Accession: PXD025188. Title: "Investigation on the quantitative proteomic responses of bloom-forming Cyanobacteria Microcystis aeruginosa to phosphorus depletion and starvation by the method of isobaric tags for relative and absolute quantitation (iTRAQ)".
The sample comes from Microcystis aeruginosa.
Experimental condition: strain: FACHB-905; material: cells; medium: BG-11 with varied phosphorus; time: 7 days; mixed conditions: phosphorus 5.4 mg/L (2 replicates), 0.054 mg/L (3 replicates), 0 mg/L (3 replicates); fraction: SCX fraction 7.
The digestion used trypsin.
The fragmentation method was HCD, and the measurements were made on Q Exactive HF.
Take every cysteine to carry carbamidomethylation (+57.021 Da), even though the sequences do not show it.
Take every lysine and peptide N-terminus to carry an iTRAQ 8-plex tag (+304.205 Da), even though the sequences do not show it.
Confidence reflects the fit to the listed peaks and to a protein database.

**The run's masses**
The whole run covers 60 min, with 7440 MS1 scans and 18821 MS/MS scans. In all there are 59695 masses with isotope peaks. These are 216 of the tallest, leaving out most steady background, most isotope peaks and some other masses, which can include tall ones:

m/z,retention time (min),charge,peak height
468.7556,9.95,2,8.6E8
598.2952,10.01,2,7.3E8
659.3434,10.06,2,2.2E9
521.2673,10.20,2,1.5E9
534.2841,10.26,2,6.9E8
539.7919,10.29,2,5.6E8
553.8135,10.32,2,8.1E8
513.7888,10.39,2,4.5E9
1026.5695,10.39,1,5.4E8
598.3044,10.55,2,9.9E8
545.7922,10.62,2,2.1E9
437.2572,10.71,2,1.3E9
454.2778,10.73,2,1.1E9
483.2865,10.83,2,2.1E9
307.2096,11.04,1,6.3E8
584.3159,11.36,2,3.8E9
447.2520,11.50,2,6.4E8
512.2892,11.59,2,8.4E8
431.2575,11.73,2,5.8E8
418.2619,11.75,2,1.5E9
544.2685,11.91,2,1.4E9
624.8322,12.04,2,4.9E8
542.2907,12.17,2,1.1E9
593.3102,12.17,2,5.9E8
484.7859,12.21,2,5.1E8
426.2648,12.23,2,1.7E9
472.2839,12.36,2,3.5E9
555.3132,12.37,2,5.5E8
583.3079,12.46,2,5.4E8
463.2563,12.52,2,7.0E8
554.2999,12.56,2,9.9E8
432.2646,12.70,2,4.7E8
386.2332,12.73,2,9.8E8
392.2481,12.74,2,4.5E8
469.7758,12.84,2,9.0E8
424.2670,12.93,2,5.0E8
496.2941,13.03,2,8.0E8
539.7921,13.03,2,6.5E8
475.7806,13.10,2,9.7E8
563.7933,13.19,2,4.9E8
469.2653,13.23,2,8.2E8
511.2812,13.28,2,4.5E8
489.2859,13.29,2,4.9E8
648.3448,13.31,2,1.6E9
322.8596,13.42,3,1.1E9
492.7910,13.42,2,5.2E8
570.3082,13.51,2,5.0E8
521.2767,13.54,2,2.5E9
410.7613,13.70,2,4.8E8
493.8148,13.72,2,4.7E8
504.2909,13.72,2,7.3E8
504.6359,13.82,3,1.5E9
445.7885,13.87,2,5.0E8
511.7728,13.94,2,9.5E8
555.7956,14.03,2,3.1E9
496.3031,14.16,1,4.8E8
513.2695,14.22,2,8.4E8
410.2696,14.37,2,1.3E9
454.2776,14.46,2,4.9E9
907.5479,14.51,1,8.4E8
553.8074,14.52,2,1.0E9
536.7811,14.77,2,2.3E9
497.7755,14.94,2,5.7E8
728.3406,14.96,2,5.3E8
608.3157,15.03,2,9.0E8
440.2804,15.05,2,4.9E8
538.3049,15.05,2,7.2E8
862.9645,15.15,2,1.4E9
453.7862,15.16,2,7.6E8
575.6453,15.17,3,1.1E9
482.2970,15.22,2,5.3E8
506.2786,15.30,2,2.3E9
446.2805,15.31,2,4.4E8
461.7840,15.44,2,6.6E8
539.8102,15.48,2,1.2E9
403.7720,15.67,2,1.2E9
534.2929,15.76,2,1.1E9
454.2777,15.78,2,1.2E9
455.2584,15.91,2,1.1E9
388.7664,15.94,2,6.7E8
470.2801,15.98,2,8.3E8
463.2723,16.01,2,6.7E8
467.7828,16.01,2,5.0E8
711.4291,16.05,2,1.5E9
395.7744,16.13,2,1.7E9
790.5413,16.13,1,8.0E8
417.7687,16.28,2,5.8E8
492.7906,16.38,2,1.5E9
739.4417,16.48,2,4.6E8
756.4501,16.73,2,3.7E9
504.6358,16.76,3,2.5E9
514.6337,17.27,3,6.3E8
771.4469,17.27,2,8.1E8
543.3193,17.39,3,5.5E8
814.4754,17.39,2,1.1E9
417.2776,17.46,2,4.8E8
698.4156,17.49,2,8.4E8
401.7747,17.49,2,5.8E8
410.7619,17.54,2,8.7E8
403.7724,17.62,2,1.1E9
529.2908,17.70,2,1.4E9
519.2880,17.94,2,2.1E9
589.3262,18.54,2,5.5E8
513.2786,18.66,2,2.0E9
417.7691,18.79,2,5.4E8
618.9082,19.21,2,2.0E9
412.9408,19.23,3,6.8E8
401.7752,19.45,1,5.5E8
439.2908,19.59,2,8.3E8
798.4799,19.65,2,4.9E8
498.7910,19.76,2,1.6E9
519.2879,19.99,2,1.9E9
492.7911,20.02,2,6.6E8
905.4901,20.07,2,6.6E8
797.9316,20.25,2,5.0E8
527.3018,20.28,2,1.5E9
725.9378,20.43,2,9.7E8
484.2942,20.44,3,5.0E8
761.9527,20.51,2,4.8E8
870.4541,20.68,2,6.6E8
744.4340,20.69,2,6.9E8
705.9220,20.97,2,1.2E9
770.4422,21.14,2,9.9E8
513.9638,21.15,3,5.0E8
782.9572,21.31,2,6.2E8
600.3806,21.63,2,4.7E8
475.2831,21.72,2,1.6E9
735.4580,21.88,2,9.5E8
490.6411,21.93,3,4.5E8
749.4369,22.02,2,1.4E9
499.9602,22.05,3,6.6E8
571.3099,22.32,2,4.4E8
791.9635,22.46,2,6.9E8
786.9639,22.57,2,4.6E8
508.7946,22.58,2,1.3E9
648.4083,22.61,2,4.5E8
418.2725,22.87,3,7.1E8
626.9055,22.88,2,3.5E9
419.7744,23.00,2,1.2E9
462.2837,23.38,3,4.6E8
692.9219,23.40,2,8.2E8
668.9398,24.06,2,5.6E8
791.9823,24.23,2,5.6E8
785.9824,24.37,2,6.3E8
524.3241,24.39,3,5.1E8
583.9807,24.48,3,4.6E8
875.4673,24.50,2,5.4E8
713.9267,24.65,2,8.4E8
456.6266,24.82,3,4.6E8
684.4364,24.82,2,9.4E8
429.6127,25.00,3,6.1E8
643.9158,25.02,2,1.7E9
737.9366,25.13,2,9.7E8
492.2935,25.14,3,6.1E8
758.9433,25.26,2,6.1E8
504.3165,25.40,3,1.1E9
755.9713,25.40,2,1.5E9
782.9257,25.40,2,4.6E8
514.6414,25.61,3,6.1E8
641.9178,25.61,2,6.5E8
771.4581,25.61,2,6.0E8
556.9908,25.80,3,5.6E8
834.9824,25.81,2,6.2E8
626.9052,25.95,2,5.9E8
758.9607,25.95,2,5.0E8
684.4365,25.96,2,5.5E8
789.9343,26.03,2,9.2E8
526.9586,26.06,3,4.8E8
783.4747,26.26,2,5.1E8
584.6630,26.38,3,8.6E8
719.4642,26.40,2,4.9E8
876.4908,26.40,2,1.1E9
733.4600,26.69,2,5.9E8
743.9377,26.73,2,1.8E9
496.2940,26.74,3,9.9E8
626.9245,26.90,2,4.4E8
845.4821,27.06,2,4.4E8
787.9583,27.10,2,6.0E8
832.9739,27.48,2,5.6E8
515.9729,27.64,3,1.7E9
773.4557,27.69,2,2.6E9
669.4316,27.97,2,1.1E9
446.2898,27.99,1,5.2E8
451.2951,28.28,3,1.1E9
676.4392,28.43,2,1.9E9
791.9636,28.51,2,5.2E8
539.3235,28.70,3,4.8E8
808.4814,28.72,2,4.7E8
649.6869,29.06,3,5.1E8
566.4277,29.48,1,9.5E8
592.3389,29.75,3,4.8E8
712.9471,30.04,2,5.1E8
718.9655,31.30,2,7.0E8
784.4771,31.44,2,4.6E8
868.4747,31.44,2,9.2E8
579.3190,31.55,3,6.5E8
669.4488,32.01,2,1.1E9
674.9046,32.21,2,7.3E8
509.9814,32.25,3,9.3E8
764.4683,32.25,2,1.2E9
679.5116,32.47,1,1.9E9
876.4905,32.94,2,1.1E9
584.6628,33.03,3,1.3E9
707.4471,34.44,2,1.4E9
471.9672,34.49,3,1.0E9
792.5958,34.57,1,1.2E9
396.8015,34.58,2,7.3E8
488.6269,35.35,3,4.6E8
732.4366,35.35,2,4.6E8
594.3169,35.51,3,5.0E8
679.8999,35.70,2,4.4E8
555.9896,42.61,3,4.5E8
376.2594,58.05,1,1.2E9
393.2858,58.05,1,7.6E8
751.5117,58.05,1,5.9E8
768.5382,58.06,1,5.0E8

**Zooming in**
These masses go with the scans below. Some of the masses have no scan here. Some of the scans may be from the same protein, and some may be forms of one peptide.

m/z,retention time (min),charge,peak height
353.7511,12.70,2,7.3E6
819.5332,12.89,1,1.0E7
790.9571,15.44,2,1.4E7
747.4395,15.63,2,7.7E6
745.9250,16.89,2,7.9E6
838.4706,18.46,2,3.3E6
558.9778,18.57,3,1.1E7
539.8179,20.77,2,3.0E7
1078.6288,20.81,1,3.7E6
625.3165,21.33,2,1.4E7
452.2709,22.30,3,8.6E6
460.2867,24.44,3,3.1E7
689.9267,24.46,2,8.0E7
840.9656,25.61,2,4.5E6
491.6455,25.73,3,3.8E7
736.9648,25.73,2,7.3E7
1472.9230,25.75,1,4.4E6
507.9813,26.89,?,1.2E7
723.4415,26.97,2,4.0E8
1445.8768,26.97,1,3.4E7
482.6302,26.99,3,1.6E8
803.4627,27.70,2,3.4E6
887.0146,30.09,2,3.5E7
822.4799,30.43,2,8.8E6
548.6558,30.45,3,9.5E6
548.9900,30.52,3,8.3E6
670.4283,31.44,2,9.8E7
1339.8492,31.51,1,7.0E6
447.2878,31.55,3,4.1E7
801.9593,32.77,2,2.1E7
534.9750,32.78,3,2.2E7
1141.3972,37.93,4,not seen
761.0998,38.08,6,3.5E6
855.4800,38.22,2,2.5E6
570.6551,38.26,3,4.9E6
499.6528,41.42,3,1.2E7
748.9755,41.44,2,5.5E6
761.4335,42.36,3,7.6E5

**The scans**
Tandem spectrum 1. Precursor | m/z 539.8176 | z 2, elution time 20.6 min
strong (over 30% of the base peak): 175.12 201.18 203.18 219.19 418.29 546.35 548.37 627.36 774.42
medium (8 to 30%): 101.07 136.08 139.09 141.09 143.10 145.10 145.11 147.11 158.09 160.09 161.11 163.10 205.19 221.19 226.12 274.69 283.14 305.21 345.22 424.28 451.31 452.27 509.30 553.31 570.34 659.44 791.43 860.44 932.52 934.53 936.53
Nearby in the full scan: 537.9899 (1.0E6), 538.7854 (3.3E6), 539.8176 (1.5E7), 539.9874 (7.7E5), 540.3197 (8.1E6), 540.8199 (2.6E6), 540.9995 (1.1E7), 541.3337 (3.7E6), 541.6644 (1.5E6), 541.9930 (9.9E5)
Identified fragments: 101.07 (imm(Q)) | 158.09 (y1-NH3) | 175.12 (y1) | 283.14 (int GPQ) | 345.22 (y3) | 424.28 (a1) | 509.30 (b2) | 553.31 (y5-NH3) | 570.34 (y5) | 627.36 (y6) | 791.43 (b5)
First choice: FGPQGIR
Confidence in the match: 98%
Runners-up: -
From: Agmatinase (MAE_18840, B0JWM6)

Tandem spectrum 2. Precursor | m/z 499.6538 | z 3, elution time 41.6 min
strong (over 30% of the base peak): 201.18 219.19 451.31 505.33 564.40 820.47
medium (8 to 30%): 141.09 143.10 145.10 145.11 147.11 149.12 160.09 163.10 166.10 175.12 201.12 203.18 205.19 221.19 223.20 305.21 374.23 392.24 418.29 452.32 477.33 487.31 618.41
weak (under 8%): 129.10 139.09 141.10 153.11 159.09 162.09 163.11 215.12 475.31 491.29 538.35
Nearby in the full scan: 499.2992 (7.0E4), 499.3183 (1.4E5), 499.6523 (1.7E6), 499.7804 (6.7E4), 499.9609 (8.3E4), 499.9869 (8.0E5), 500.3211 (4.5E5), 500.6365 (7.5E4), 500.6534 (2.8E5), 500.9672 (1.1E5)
Identified fragments: 201.12 (int SL) | 305.21 (cleaved tag) | 418.29 (b1) | 451.31 (y1) | 477.33 (a2) | 487.31 (b2-H2O) | 505.33 (b2) | 564.40 (y2) | 618.41 (b3) | 820.47 (b5)
First choice: ISLSDILK
Confidence in the match: 99%
Runners-up: -
From: Precorrin methylase (cobJ, B0JS71)

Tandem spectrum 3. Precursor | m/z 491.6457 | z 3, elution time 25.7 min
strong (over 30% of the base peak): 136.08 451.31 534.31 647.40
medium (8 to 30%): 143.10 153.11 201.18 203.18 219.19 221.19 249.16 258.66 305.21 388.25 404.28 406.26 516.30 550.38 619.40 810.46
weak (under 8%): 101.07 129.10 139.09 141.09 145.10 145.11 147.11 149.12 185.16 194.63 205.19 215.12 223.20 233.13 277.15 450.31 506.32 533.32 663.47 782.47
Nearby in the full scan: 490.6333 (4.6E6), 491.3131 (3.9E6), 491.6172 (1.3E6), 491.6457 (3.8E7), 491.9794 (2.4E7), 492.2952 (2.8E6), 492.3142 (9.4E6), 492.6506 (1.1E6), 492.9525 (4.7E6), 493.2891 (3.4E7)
Identified fragments: 101.07 (imm(Q)) | 136.08 (imm(Y)) | 249.16 (int IY-CO) | 277.15 (int IY) | 305.21 (cleaved tag) | 406.26 (b1) | 451.31 (y1) | 506.32 (a2) | 516.30 (b2-H2O) | 534.31 (b2) | 550.38 (y2) | 619.40 (a3) | 647.40 (b3) | 663.47 (y3) | 782.47 (a4) | 810.46 (b4)
First choice: TQIYLVK
Confidence in the match: 99%
Runners-up: -
From: Uncharacterized protein (MAE_22790, B0JG96)

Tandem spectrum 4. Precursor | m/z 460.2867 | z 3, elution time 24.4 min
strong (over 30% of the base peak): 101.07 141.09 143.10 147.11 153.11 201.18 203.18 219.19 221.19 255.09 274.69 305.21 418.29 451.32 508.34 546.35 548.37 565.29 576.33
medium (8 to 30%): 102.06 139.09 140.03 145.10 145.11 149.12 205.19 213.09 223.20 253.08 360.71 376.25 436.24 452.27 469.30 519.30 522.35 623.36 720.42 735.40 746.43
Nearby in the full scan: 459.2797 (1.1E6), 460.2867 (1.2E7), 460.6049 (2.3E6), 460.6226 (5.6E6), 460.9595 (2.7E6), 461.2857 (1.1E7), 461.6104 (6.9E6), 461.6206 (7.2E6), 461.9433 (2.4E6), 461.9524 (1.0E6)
Identified fragments: 101.07 (imm(Q)) | 305.21 (cleaved tag) | 360.71 (y4++) | 418.29 (b1) | 451.32 (y1) | 508.34 (y2) | 546.35 (b2) | 623.36 (y3) | 720.42 (y4)
First choice: LQLPDGK
Confidence in the match: 99%
Runners-up: -
From: Uncharacterized protein (MAE_52610, B0JY45)

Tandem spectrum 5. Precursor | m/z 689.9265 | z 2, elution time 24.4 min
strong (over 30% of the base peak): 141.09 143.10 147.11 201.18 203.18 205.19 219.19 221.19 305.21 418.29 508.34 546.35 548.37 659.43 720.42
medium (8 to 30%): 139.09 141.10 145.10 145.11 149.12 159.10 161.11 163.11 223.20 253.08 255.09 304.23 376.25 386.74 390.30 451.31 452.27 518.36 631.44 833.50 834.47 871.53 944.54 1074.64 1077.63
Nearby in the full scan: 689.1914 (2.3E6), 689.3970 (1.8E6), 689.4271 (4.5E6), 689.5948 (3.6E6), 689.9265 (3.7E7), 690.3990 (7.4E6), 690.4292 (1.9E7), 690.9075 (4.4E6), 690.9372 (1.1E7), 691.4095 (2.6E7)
The same neutral mass as scan 4, in a different charge state and at about the same time. Recurring here: scan 4's b1, b2, y1, y2 and y4.
Identified fragments: 305.21 (cleaved tag) | 390.30 (a1) | 418.29 (b1) | 451.31 (y1) | 508.34 (y2) | 518.36 (a2) | 546.35 (b2) | 631.44 (a3) | 659.43 (b3) | 720.42 (y4) | 833.50 (y5) | 944.54 (y6-NH3)
First choice: LQLPDGK
Confidence in the match: 98%
Runners-up: -
From: Uncharacterized protein (MAE_52610, B0JY45)

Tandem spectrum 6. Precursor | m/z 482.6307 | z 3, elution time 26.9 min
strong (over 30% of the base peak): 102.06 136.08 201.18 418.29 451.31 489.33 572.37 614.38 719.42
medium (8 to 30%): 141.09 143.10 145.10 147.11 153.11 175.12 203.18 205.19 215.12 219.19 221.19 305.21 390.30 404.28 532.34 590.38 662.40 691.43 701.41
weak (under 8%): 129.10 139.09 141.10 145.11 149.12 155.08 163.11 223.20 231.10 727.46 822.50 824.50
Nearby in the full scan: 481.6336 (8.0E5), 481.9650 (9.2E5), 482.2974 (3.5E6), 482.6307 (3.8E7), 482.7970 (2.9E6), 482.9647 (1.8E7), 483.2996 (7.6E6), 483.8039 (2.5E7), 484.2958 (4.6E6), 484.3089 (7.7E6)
Identified fragments: 102.06 (imm(E)) | 136.08 (imm(Y)) | 231.10 (int TE) | 305.21 (cleaved tag) | 390.30 (a1) | 418.29 (b1) | 451.31 (y1) | 489.33 (b2) | 572.37 (b3-H2O) | 590.38 (b3) | 614.38 (y2) | 691.43 (a4) | 701.41 (b4-H2O) | 719.42 (b4) | 727.46 (y3)
First choice: LATELYK
Confidence in the match: 99%
Runners-up: -
From: Photosystem I reaction center subunit XII (psaM, B0JRM1)

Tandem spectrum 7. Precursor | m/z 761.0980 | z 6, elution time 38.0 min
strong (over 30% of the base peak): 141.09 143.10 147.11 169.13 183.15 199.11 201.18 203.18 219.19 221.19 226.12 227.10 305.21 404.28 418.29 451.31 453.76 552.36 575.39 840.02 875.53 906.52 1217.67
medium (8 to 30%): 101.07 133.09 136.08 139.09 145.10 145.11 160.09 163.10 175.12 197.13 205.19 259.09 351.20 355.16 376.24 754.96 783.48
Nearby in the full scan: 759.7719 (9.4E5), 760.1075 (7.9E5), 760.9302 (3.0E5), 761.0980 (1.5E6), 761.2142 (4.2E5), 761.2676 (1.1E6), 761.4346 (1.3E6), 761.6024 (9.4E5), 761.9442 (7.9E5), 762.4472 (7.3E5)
Identified fragments: 101.07 (imm(Q)) | 305.21 (cleaved tag) | 355.16 (int PEQ) | 418.29 (b1) | 451.31 (y1) | 453.76 (y5++) | 552.36 (y2) | 575.39 (b5++) | 754.96 (b8++) | 783.48 (b9++) | 840.02 (b10++) | 875.53 (b11++) | 906.52 (y5)
First choice: IVSIKPFN[Deamidated]GIAPVATVSSASTPQPIAQSSPVPEQTK selected as M+1
Confidence in the match: 90%
Runners-up: -
From: Ferredoxin--NADP reductase (petH, B0JT35)

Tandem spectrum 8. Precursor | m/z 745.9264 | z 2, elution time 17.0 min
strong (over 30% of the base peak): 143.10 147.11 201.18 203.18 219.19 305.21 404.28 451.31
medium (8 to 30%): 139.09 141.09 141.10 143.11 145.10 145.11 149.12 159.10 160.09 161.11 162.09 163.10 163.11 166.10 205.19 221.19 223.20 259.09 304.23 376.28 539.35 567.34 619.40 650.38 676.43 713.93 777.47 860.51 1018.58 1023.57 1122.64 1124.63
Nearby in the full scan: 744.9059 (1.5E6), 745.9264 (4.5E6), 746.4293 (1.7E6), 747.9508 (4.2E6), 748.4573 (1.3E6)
Identified fragments: 305.21 (cleaved tag) | 376.28 (a1) | 404.28 (b1) | 451.31 (y1) | 539.35 (a2) | 567.34 (b2) | 619.40 (y3) | 650.38 (b3-CH4SO) | 676.43 (y4) | 713.93 (prec-CH4SO++) | 777.47 (y5) | 860.51 (y6-CH4SO) | 1023.57 (y7-CH4SO)
First choice: VYM[Oxidation]TGPAK
Confidence in the match: 99%
Runners-up: -
From: Diaminopimelate epimerase (dapF, B0JJ58)

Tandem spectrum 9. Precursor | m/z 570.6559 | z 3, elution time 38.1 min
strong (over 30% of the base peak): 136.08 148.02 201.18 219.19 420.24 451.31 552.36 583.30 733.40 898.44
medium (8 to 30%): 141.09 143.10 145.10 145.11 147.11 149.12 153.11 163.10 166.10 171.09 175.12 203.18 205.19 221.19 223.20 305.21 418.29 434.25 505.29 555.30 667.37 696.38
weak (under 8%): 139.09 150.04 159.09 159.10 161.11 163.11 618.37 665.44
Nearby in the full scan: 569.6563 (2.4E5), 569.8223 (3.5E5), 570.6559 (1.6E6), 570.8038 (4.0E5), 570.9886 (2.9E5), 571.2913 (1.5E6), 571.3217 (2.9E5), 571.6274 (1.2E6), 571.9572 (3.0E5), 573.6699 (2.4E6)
Identified fragments: 136.08 (imm(Y)) | 305.21 (cleaved tag) | 420.24 (b1) | 451.31 (y1) | 552.36 (y2) | 555.30 (a2) | 583.30 (b2) | 665.44 (y3) | 696.38 (b3) | 898.44 (b5)
First choice: DYISDFLTK
Confidence in the match: 99%
Runners-up: -
From: Superoxide dismutase (sodB, B0JGF5)

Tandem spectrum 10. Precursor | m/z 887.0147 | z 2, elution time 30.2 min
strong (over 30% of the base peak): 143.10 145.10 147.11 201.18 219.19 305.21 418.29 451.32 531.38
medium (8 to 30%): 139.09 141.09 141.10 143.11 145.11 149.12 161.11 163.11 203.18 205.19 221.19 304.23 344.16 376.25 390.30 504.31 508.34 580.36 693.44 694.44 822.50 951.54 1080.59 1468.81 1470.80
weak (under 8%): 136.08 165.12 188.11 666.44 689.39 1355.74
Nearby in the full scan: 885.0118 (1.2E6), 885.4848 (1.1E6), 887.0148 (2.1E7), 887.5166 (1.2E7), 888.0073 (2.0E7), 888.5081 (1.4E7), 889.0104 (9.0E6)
Identified fragments: 136.08 (imm(Y)) | 305.21 (cleaved tag) | 390.30 (a1) | 418.29 (b1) | 451.32 (y1) | 531.38 (b2) | 580.36 (y2) | 666.44 (a3) | 693.44 (y3) | 694.44 (b3) | 822.50 (b4) | 951.54 (b5) | 1080.59 (b6) | 1355.74 (y8)
First choice: ILYQEELEK
Confidence in the match: 99%
Runners-up: -
From: Ferredoxin--NADP reductase (petH, B0JT35)

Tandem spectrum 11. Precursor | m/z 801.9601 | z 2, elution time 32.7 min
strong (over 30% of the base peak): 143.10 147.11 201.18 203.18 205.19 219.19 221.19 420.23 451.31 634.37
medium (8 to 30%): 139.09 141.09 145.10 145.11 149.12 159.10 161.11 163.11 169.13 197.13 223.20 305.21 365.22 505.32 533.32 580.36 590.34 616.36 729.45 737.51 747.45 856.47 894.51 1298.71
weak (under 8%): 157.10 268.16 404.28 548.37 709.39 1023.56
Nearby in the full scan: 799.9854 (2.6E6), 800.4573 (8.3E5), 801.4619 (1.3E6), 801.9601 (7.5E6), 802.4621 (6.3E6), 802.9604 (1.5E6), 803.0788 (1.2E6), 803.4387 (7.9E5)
Identified fragments: 305.21 (cleaved tag) | 420.23 (b1) | 451.31 (y1) | 505.32 (a2) | 533.32 (b2) | 580.36 (y2) | 616.36 (b3-H2O) | 634.37 (b3) | 709.39 (y3) | 729.45 (b4-H2O) | 747.45 (b4) | 856.47 (y4) | 894.51 (b5) | 1023.56 (b6)
First choice: DLTIFEEK
Confidence in the match: 99%
Runners-up: -
From: DUF1816 domain-containing protein (MAE_28390, B0JJL9)

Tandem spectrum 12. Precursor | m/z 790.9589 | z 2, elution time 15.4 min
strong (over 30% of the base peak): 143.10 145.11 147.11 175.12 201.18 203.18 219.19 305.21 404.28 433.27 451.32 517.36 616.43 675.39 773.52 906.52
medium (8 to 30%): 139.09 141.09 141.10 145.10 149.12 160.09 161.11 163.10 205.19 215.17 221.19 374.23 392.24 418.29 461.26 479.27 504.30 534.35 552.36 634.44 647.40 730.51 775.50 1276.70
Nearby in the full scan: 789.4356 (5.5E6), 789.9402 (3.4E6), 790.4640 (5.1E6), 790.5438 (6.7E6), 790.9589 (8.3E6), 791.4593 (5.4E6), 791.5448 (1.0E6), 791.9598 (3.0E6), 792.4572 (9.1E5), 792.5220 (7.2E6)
Identified fragments: 305.21 (cleaved tag) | 392.24 (b1) | 451.32 (y1) | 461.26 (b2-H2O) | 479.27 (b2) | 534.35 (y2-H2O) | 552.36 (y2) | 647.40 (a4) | 675.39 (b4) | 906.52 (y5)
First choice: SSPVPEQTK
Confidence in the match: 99%
Runners-up: -
From: Ferredoxin--NADP reductase (petH, B0JT35)

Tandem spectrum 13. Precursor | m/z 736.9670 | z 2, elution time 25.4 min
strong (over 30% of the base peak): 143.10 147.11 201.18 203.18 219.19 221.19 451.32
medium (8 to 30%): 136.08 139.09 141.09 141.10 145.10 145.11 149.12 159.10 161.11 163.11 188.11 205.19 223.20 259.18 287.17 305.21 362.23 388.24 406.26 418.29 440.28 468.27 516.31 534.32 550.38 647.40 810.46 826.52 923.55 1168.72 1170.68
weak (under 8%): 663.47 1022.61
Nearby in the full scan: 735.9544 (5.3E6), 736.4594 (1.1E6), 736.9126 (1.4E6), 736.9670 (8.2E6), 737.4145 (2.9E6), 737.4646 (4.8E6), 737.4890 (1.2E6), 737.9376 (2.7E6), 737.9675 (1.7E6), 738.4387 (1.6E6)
The same neutral mass as scan 3, at another charge and at about the same time. Shared peaks include scan 3's b1, b2, b3, b4, y1, y2 and y3.
Identified fragments: 136.08 (imm(Y)) | 305.21 (cleaved tag) | 406.26 (b1) | 451.32 (y1) | 516.31 (b2-H2O) | 534.32 (b2) | 550.38 (y2) | 647.40 (b3) | 663.47 (y3) | 810.46 (b4) | 826.52 (y4) | 923.55 (b5) | 1022.61 (b6)
First choice: TQIYLVK
Confidence in the match: 99%
Runners-up: -
From: Uncharacterized protein (MAE_22790, B0JG96)

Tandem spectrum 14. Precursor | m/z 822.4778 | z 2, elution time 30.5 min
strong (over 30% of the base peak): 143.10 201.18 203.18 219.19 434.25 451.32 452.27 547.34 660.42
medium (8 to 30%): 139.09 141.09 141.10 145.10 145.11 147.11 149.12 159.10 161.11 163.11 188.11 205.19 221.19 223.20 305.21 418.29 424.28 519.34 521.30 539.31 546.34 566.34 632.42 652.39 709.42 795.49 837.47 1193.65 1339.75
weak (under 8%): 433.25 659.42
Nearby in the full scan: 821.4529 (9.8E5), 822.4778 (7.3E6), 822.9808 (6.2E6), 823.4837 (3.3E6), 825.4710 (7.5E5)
Identified fragments: 305.21 (cleaved tag) | 424.28 (a1) | 451.32 (y1) | 452.27 (b1) | 521.30 (b2-H2O) | 539.31 (b2) | 566.34 (y2) | 652.39 (b3) | 709.42 (b4) | 837.47 (b5) | 1193.65 (b8)
First choice: FSLGQLQDK
Confidence in the match: 99%
Runners-up: -
From: McnC protein (mcnC, B0JJW9)

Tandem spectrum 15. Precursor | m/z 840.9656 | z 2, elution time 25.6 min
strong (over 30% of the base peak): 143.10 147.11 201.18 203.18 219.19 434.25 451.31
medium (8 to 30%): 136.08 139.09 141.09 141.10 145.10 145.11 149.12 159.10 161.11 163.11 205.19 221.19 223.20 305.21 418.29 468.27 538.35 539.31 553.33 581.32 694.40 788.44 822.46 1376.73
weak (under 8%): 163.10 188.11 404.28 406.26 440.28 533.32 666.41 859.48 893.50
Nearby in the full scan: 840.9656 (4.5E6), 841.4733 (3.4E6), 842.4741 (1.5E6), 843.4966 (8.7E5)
Identified fragments: 136.08 (imm(Y)) | 305.21 (cleaved tag) | 406.26 (a1) | 434.25 (b1) | 451.31 (y1) | 538.35 (y2) | 553.33 (a2) | 581.32 (b2) | 666.41 (a3) | 694.40 (b3) | 788.44 (y4) | 822.46 (b4) | 859.48 (y5) | 893.50 (b5)
First choice: EFLQASYSK
Confidence in the match: 90%
Runners-up: -
From: DUF3352 domain-containing protein (MAE_56290, B0JHN9)

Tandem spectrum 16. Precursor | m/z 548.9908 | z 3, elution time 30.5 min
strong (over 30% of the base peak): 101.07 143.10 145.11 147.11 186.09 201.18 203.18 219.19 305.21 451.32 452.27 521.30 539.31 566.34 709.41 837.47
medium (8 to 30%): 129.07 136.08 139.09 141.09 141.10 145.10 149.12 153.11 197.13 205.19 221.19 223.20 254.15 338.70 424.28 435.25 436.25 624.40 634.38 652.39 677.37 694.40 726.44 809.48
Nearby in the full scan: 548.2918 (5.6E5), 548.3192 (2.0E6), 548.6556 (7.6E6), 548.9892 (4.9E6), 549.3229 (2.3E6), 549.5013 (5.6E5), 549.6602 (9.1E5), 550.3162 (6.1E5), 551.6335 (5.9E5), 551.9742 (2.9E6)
Identified fragments: 101.07 (imm(Q)) | 186.09 (int GQ) | 305.21 (cleaved tag) | 338.70 (y3-H2O++) | 424.28 (a1) | 451.32 (y1) | 521.30 (b2-H2O) | 539.31 (b2) | 566.34 (y2) | 624.40 (a3) | 634.38 (b3-H2O) | 652.39 (b3) | 677.37 (y3-NH3) | 694.40 (y3) | 709.41 (b4) | 809.48 (a5) | 837.47 (b5)
First choice: FSLGQLQDK selected as M+1
Confidence in the match: 99%
Runners-up: -
From: McnC protein (mcnC, B0JJW9)

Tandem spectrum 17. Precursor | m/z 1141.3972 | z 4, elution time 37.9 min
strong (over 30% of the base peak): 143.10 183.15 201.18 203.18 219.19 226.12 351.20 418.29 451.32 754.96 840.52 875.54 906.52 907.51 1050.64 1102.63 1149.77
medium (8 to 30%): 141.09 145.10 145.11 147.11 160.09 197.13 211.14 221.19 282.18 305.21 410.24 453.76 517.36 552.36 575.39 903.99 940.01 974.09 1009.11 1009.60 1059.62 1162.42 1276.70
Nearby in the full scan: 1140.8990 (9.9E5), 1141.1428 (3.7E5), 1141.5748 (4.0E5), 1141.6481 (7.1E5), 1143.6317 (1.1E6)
Identified fragments: 183.15 (int PI-CO) | 197.13 (int PV) | 211.14 (int PI) | 226.12 (int PQ) | 282.18 (int IAP) | 305.21 (cleaved tag) | 410.24 (int QPIA) | 418.29 (b1) | 451.32 (y1) | 453.76 (y5++) | 517.36 (b2) | 552.36 (y2) | 575.39 (b5++) | 754.96 (b8++) | 875.54 (b11++) | 906.52 (y5) | 907.51 (y14++) | 1009.11 (b14++) | 1050.64 (b15-H2O++) | 1059.62 (b15++) | 1102.63 (y7) | 1149.77 (b5) | 1276.70 (y9)
First choice: IVSIKPFN[Deamidated]GIAPVATVSSASTPQPIAQSSPVPEQTK selected as M+2
Confidence in the match: 90%
Runners-up: -
From: Ferredoxin--NADP reductase (petH, B0JT35)

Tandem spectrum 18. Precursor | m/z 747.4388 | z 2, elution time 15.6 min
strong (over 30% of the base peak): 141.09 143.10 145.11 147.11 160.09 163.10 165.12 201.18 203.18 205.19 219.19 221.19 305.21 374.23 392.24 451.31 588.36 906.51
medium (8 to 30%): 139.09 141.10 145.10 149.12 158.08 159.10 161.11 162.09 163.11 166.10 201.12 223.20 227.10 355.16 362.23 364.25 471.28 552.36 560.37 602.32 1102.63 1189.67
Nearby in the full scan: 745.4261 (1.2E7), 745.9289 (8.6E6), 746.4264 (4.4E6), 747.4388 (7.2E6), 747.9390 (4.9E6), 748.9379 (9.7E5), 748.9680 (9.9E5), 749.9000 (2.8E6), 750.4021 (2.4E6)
Relative to scan 12, the neutral mass is about 87.04 Da lighter. The peaks in common include that scan's b1, y1, y2 and y5. Moved by the same mass: that scan's b4 to 588.36 (b3 here).
Identified fragments: 305.21 (cleaved tag) | 355.16 (int PEQ) | 364.25 (a1) | 392.24 (b1) | 451.31 (y1) | 471.28 (b2-H2O) | 552.36 (y2) | 560.37 (a3) | 588.36 (b3) | 906.51 (y5) | 1102.63 (y7)
First choice: SPVPEQTK
Confidence in the match: 95%
Runners-up: -
From: Ferredoxin--NADP reductase (petH, B0JT35)

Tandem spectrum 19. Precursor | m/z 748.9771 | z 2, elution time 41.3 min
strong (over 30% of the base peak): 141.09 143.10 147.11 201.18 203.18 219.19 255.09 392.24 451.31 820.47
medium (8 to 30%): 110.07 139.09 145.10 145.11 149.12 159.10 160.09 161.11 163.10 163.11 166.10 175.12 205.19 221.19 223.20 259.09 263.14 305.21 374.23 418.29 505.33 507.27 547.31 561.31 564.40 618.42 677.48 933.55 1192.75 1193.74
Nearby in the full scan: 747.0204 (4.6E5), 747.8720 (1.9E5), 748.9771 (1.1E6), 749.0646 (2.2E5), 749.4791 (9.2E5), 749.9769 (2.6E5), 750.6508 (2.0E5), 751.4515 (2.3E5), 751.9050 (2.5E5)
Same neutral mass as scan 2, in a different charge state and at about the same time. The peaks in common include that scan's b1, b2, b5, y1 and y2.
Identified fragments: 305.21 (cleaved tag) | 418.29 (b1) | 451.31 (y1) | 505.33 (b2) | 564.40 (y2) | 677.48 (y3) | 820.47 (b5) | 933.55 (b6)
First choice: ISLSDILK
Confidence in the match: 99%
Runners-up: -
From: Precorrin methylase (cobJ, B0JS71)

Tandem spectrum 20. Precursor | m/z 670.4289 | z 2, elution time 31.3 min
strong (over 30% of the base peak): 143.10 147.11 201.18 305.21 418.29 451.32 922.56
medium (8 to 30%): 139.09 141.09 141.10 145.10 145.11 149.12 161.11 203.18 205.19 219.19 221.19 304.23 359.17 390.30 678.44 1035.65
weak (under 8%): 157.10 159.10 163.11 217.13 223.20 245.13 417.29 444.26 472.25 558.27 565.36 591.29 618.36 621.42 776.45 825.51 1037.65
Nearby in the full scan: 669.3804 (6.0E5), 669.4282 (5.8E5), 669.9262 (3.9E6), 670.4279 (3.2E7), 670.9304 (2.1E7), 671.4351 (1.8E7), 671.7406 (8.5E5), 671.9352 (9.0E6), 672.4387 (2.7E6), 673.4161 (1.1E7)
Identified fragments: 305.21 (cleaved tag) | 359.17 (int PFGG) | 390.30 (a1) | 418.29 (b1) | 451.32 (y1) | 472.25 (int PFGGI) | 621.42 (y3) | 678.44 (y4) | 776.45 (b5) | 825.51 (y5) | 922.56 (y6)
First choice: LPFGGIK
Confidence in the match: 99%
Runners-up: -
From: Succinate-semialdehyde dehydrogenase [NAD(P)+] (MAE_25340, B0JI58)

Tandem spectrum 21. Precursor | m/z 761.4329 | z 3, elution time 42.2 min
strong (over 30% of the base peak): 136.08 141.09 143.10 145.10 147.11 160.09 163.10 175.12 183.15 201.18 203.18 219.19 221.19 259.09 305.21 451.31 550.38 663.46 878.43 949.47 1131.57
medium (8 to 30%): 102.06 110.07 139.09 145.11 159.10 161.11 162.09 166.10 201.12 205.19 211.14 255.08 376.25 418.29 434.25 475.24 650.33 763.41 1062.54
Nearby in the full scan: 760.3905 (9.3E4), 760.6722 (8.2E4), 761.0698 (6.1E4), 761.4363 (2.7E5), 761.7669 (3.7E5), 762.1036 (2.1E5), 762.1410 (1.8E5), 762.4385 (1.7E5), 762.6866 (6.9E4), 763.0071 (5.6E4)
Identified fragments: 102.06 (imm(E)) | 305.21 (cleaved tag) | 451.31 (y1) | 550.38 (y2) | 650.33 (b3) | 663.46 (y3) | 763.41 (b4) | 878.43 (b5) | 949.47 (b6) | 1062.54 (b7) | 1131.57 (b8-H2O)
First choice: DTELDALSLEEVIVK
Confidence in the match: 99%
Runners-up: -
From: Superoxide dismutase (sodB, B0JGF5)

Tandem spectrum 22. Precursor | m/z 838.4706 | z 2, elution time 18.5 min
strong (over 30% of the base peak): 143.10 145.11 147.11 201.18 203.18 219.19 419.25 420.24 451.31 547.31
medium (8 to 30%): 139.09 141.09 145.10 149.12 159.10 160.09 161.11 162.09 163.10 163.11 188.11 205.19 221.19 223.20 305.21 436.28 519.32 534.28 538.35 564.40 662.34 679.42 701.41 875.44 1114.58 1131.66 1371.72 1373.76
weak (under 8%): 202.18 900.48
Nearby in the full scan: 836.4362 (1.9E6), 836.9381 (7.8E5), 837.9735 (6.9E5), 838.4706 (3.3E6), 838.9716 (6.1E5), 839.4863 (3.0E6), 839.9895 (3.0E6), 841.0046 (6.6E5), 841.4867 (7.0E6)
Identified fragments: 305.21 (cleaved tag) | 419.25 (b1) | 451.31 (y1) | 534.28 (b2) | 538.35 (y2) | 662.34 (b3) | 701.41 (y3) | 875.44 (b5)
First choice: NN[Deamidated]QVNVYSK selected as M+1
Confidence in the match: 30%
Runners-up: N[Deamidated]NQVNVYSK selected as M+1 (confidence 15%)
From: Uncharacterized protein (MAE_22790, B0JG96), if the peptide is right

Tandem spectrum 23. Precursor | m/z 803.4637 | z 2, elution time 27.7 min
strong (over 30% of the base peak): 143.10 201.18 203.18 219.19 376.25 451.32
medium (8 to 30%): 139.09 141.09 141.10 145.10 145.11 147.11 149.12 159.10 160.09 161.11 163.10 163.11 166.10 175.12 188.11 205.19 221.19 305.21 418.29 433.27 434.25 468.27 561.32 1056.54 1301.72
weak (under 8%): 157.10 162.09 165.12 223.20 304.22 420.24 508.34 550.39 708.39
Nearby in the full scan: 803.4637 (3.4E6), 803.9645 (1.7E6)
Identified fragments: 305.21 (cleaved tag) | 376.25 (b1) | 433.27 (b2) | 451.32 (y1) | 550.39 (y2) | 561.32 (b3) | 708.39 (b4) | 1056.54 (b7)
First choice: AGQFSFNVK
Confidence in the match: 90%
Runners-up: -
From: UvrABC system protein A (uvrA, B0JMD4)

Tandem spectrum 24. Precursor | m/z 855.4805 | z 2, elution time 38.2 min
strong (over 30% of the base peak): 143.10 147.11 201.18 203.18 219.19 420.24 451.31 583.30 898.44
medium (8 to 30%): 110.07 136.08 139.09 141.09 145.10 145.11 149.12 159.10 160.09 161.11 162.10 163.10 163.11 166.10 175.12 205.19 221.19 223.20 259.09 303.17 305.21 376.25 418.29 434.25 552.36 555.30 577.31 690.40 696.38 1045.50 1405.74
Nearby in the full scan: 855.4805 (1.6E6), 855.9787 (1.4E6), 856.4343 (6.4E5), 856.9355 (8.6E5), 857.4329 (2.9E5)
The same neutral mass as scan 9, at another charge and at about the same time. Recurring here: that scan's b1, b2, b3, b5, y1 and y2.
Identified fragments: 136.08 (imm(Y)) | 305.21 (cleaved tag) | 420.24 (b1) | 451.31 (y1) | 552.36 (y2) | 555.30 (a2) | 583.30 (b2) | 696.38 (b3) | 898.44 (b5) | 1045.50 (b6)
First choice: DYISDFLTK
Confidence in the match: 99%
Runners-up: -
From: Superoxide dismutase (sodB, B0JGF5)

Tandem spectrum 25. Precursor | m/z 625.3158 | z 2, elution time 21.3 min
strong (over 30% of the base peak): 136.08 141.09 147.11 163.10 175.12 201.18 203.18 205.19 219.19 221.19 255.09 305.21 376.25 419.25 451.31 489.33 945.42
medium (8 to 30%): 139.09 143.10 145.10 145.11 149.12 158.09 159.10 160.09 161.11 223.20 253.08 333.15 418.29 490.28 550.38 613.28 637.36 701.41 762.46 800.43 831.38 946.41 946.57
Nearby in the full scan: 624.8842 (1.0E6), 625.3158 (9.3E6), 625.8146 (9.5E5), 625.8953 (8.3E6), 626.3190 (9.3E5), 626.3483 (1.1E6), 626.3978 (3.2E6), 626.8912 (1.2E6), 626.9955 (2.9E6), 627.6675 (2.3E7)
Identified fragments: 136.08 (imm(Y)) | 158.09 (y1-NH3) | 175.12 (y1) | 419.25 (b1) | 613.28 (y5) | 637.36 (b3) | 800.43 (b4) | 831.38 (y7)
First choice: NAFYMSGR
Confidence in the match: 60%
Runners-up: -
From: Uncharacterized protein (MAE_40160, B0JQW9), if the peptide is right

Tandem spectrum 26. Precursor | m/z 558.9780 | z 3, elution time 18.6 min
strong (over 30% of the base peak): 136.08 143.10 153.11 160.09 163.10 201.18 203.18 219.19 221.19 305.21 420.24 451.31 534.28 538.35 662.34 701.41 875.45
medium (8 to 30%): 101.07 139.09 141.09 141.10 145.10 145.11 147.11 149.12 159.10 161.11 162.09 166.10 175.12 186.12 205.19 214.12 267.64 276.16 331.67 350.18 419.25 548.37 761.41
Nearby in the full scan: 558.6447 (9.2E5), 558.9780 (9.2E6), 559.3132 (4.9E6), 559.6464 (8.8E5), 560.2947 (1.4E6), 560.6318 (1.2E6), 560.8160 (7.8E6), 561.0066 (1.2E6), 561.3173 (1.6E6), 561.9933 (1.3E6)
Identified fragments: 101.07 (imm(Q)) | 136.08 (imm(Y)) | 305.21 (cleaved tag) | 420.24 (b1) | 451.31 (y1) | 534.28 (b2) | 538.35 (y2) | 662.34 (b3) | 701.41 (y3) | 761.41 (b4) | 875.45 (b5)
First choice: N[Deamidated]NQVNVYSK
Confidence in the match: 55%
Runners-up: NN[Deamidated]QVNVYSK (confidence 45%)
The doubt is over which residue is modified.
From: Uncharacterized protein (MAE_22790, B0JG96)

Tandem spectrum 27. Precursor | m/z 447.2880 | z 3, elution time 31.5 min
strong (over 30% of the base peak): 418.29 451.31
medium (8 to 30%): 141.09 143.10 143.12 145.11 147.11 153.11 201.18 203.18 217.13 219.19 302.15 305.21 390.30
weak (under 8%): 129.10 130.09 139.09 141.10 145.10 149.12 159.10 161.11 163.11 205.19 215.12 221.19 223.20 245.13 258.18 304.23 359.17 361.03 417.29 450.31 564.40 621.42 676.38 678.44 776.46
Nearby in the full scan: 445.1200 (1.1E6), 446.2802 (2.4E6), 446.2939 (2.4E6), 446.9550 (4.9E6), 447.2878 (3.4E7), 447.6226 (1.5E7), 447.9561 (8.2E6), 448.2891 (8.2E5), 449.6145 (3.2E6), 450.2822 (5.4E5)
Same neutral mass as scan 20, in a different charge state and at about the same time. Shared peaks include scan 20's b1, b5, y1, y3 and y4.
Identified fragments: 217.13 (int PF-CO) | 245.13 (int PF) | 302.15 (int PFG) | 305.21 (cleaved tag) | 390.30 (a1) | 418.29 (b1) | 451.31 (y1) | 564.40 (y2) | 621.42 (y3) | 678.44 (y4) | 776.46 (b5)
First choice: LPFGGIK
Confidence in the match: 99%
Runners-up: -
From: Succinate-semialdehyde dehydrogenase [NAD(P)+] (MAE_25340, B0JI58)

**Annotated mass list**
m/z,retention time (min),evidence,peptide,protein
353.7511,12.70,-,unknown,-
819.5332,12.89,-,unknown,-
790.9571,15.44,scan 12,SSPVPEQTK,petH
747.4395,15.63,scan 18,SPVPEQTK,petH
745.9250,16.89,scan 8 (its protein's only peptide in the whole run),VYM[Oxidation]TGPAK,dapF (rests on one peptide)
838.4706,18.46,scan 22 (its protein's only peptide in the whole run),NN[Deamidated]QVNVYSK selected as M+1 (only a guess),"Uncharacterized protein (B0JG96), if the peptide is right (rests on one peptide)"
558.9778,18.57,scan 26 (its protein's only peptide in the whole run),N[Deamidated]NQVNVYSK (site uncertain),Uncharacterized protein (B0JG96) (rests on one peptide)
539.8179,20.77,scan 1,FGPQGIR,Agmatinase (B0JWM6)
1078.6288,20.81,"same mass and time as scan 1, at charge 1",FGPQGIR,Agmatinase (B0JWM6)
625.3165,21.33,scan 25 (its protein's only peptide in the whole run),NAFYMSGR (uncertain),"Uncharacterized protein (B0JQW9), if the peptide is right (rests on one peptide)"
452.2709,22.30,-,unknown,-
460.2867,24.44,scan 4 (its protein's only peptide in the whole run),LQLPDGK,Uncharacterized protein (B0JY45) (rests on one peptide)
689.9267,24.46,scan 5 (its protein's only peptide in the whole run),LQLPDGK,Uncharacterized protein (B0JY45) (rests on one peptide)
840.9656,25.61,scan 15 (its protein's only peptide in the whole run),EFLQASYSK,DUF3352 domain-containing protein (B0JHN9) (rests on one peptide)
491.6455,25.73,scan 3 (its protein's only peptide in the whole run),TQIYLVK,Uncharacterized protein (B0JG96) (rests on one peptide)
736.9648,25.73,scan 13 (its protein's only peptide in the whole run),TQIYLVK,Uncharacterized protein (B0JG96) (rests on one peptide)
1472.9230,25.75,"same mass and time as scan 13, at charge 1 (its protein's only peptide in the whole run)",TQIYLVK,Uncharacterized protein (B0JG96) (rests on one peptide)
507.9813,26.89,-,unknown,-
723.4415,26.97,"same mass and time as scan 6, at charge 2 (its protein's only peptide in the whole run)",LATELYK,psaM (rests on one peptide)
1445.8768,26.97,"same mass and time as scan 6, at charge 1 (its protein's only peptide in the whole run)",LATELYK,psaM (rests on one peptide)
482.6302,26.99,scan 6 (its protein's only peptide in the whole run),LATELYK,psaM (rests on one peptide)
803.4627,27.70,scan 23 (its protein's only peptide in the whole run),AGQFSFNVK,uvrA (rests on one peptide)
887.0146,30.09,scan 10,ILYQEELEK,petH
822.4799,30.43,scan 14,FSLGQLQDK,mcnC
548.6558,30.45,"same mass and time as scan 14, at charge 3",FSLGQLQDK,mcnC
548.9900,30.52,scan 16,FSLGQLQDK selected as M+1,mcnC
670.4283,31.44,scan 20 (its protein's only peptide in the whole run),LPFGGIK,Succinate-semialdehyde dehydrogenase [NAD(P)+] (B0JI58) (rests on one peptide)
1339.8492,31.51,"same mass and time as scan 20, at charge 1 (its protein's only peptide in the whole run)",LPFGGIK,Succinate-semialdehyde dehydrogenase [NAD(P)+] (B0JI58) (rests on one peptide)
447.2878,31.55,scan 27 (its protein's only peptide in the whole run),LPFGGIK,Succinate-semialdehyde dehydrogenase [NAD(P)+] (B0JI58) (rests on one peptide)
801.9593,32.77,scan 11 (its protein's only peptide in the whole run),DLTIFEEK,DUF1816 domain-containing protein (B0JJL9) (rests on one peptide)
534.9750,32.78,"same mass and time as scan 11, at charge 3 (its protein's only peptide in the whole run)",DLTIFEEK,DUF1816 domain-containing protein (B0JJL9) (rests on one peptide)
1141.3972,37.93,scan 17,IVSIKPFN[Deamidated]GIAPVATVSSASTPQPIAQSSPVPEQTK selected as M+2,petH
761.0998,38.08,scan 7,IVSIKPFN[Deamidated]GIAPVATVSSASTPQPIAQSSPVPEQTK selected as M+1,petH
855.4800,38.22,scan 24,DYISDFLTK,sodB
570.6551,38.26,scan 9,DYISDFLTK,sodB
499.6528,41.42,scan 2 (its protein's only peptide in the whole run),ISLSDILK,cobJ (rests on one peptide)
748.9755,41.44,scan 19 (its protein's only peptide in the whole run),ISLSDILK,cobJ (rests on one peptide)
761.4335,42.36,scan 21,DTELDALSLEEVIVK,sodB

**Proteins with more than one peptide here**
- Scans 3, 13 and 26: 2 peptides of Uncharacterized protein (MAE_22790, B0JG96). These scans cover residues 79-87 and 285-291 of its 608 residues. Scan 22 may belong here too.
- Scans 7, 10, 12, 17 and 18: 4 peptides of Ferredoxin--NADP reductase (petH, B0JT35). These scans cover residues 62-97 and 295-303 of its 399 residues.
- Scans 9, 21 and 24: 2 peptides of Superoxide dismutase (sodB, B0JGF5). These scans cover residues 45-59 and 177-185 of its 199 residues.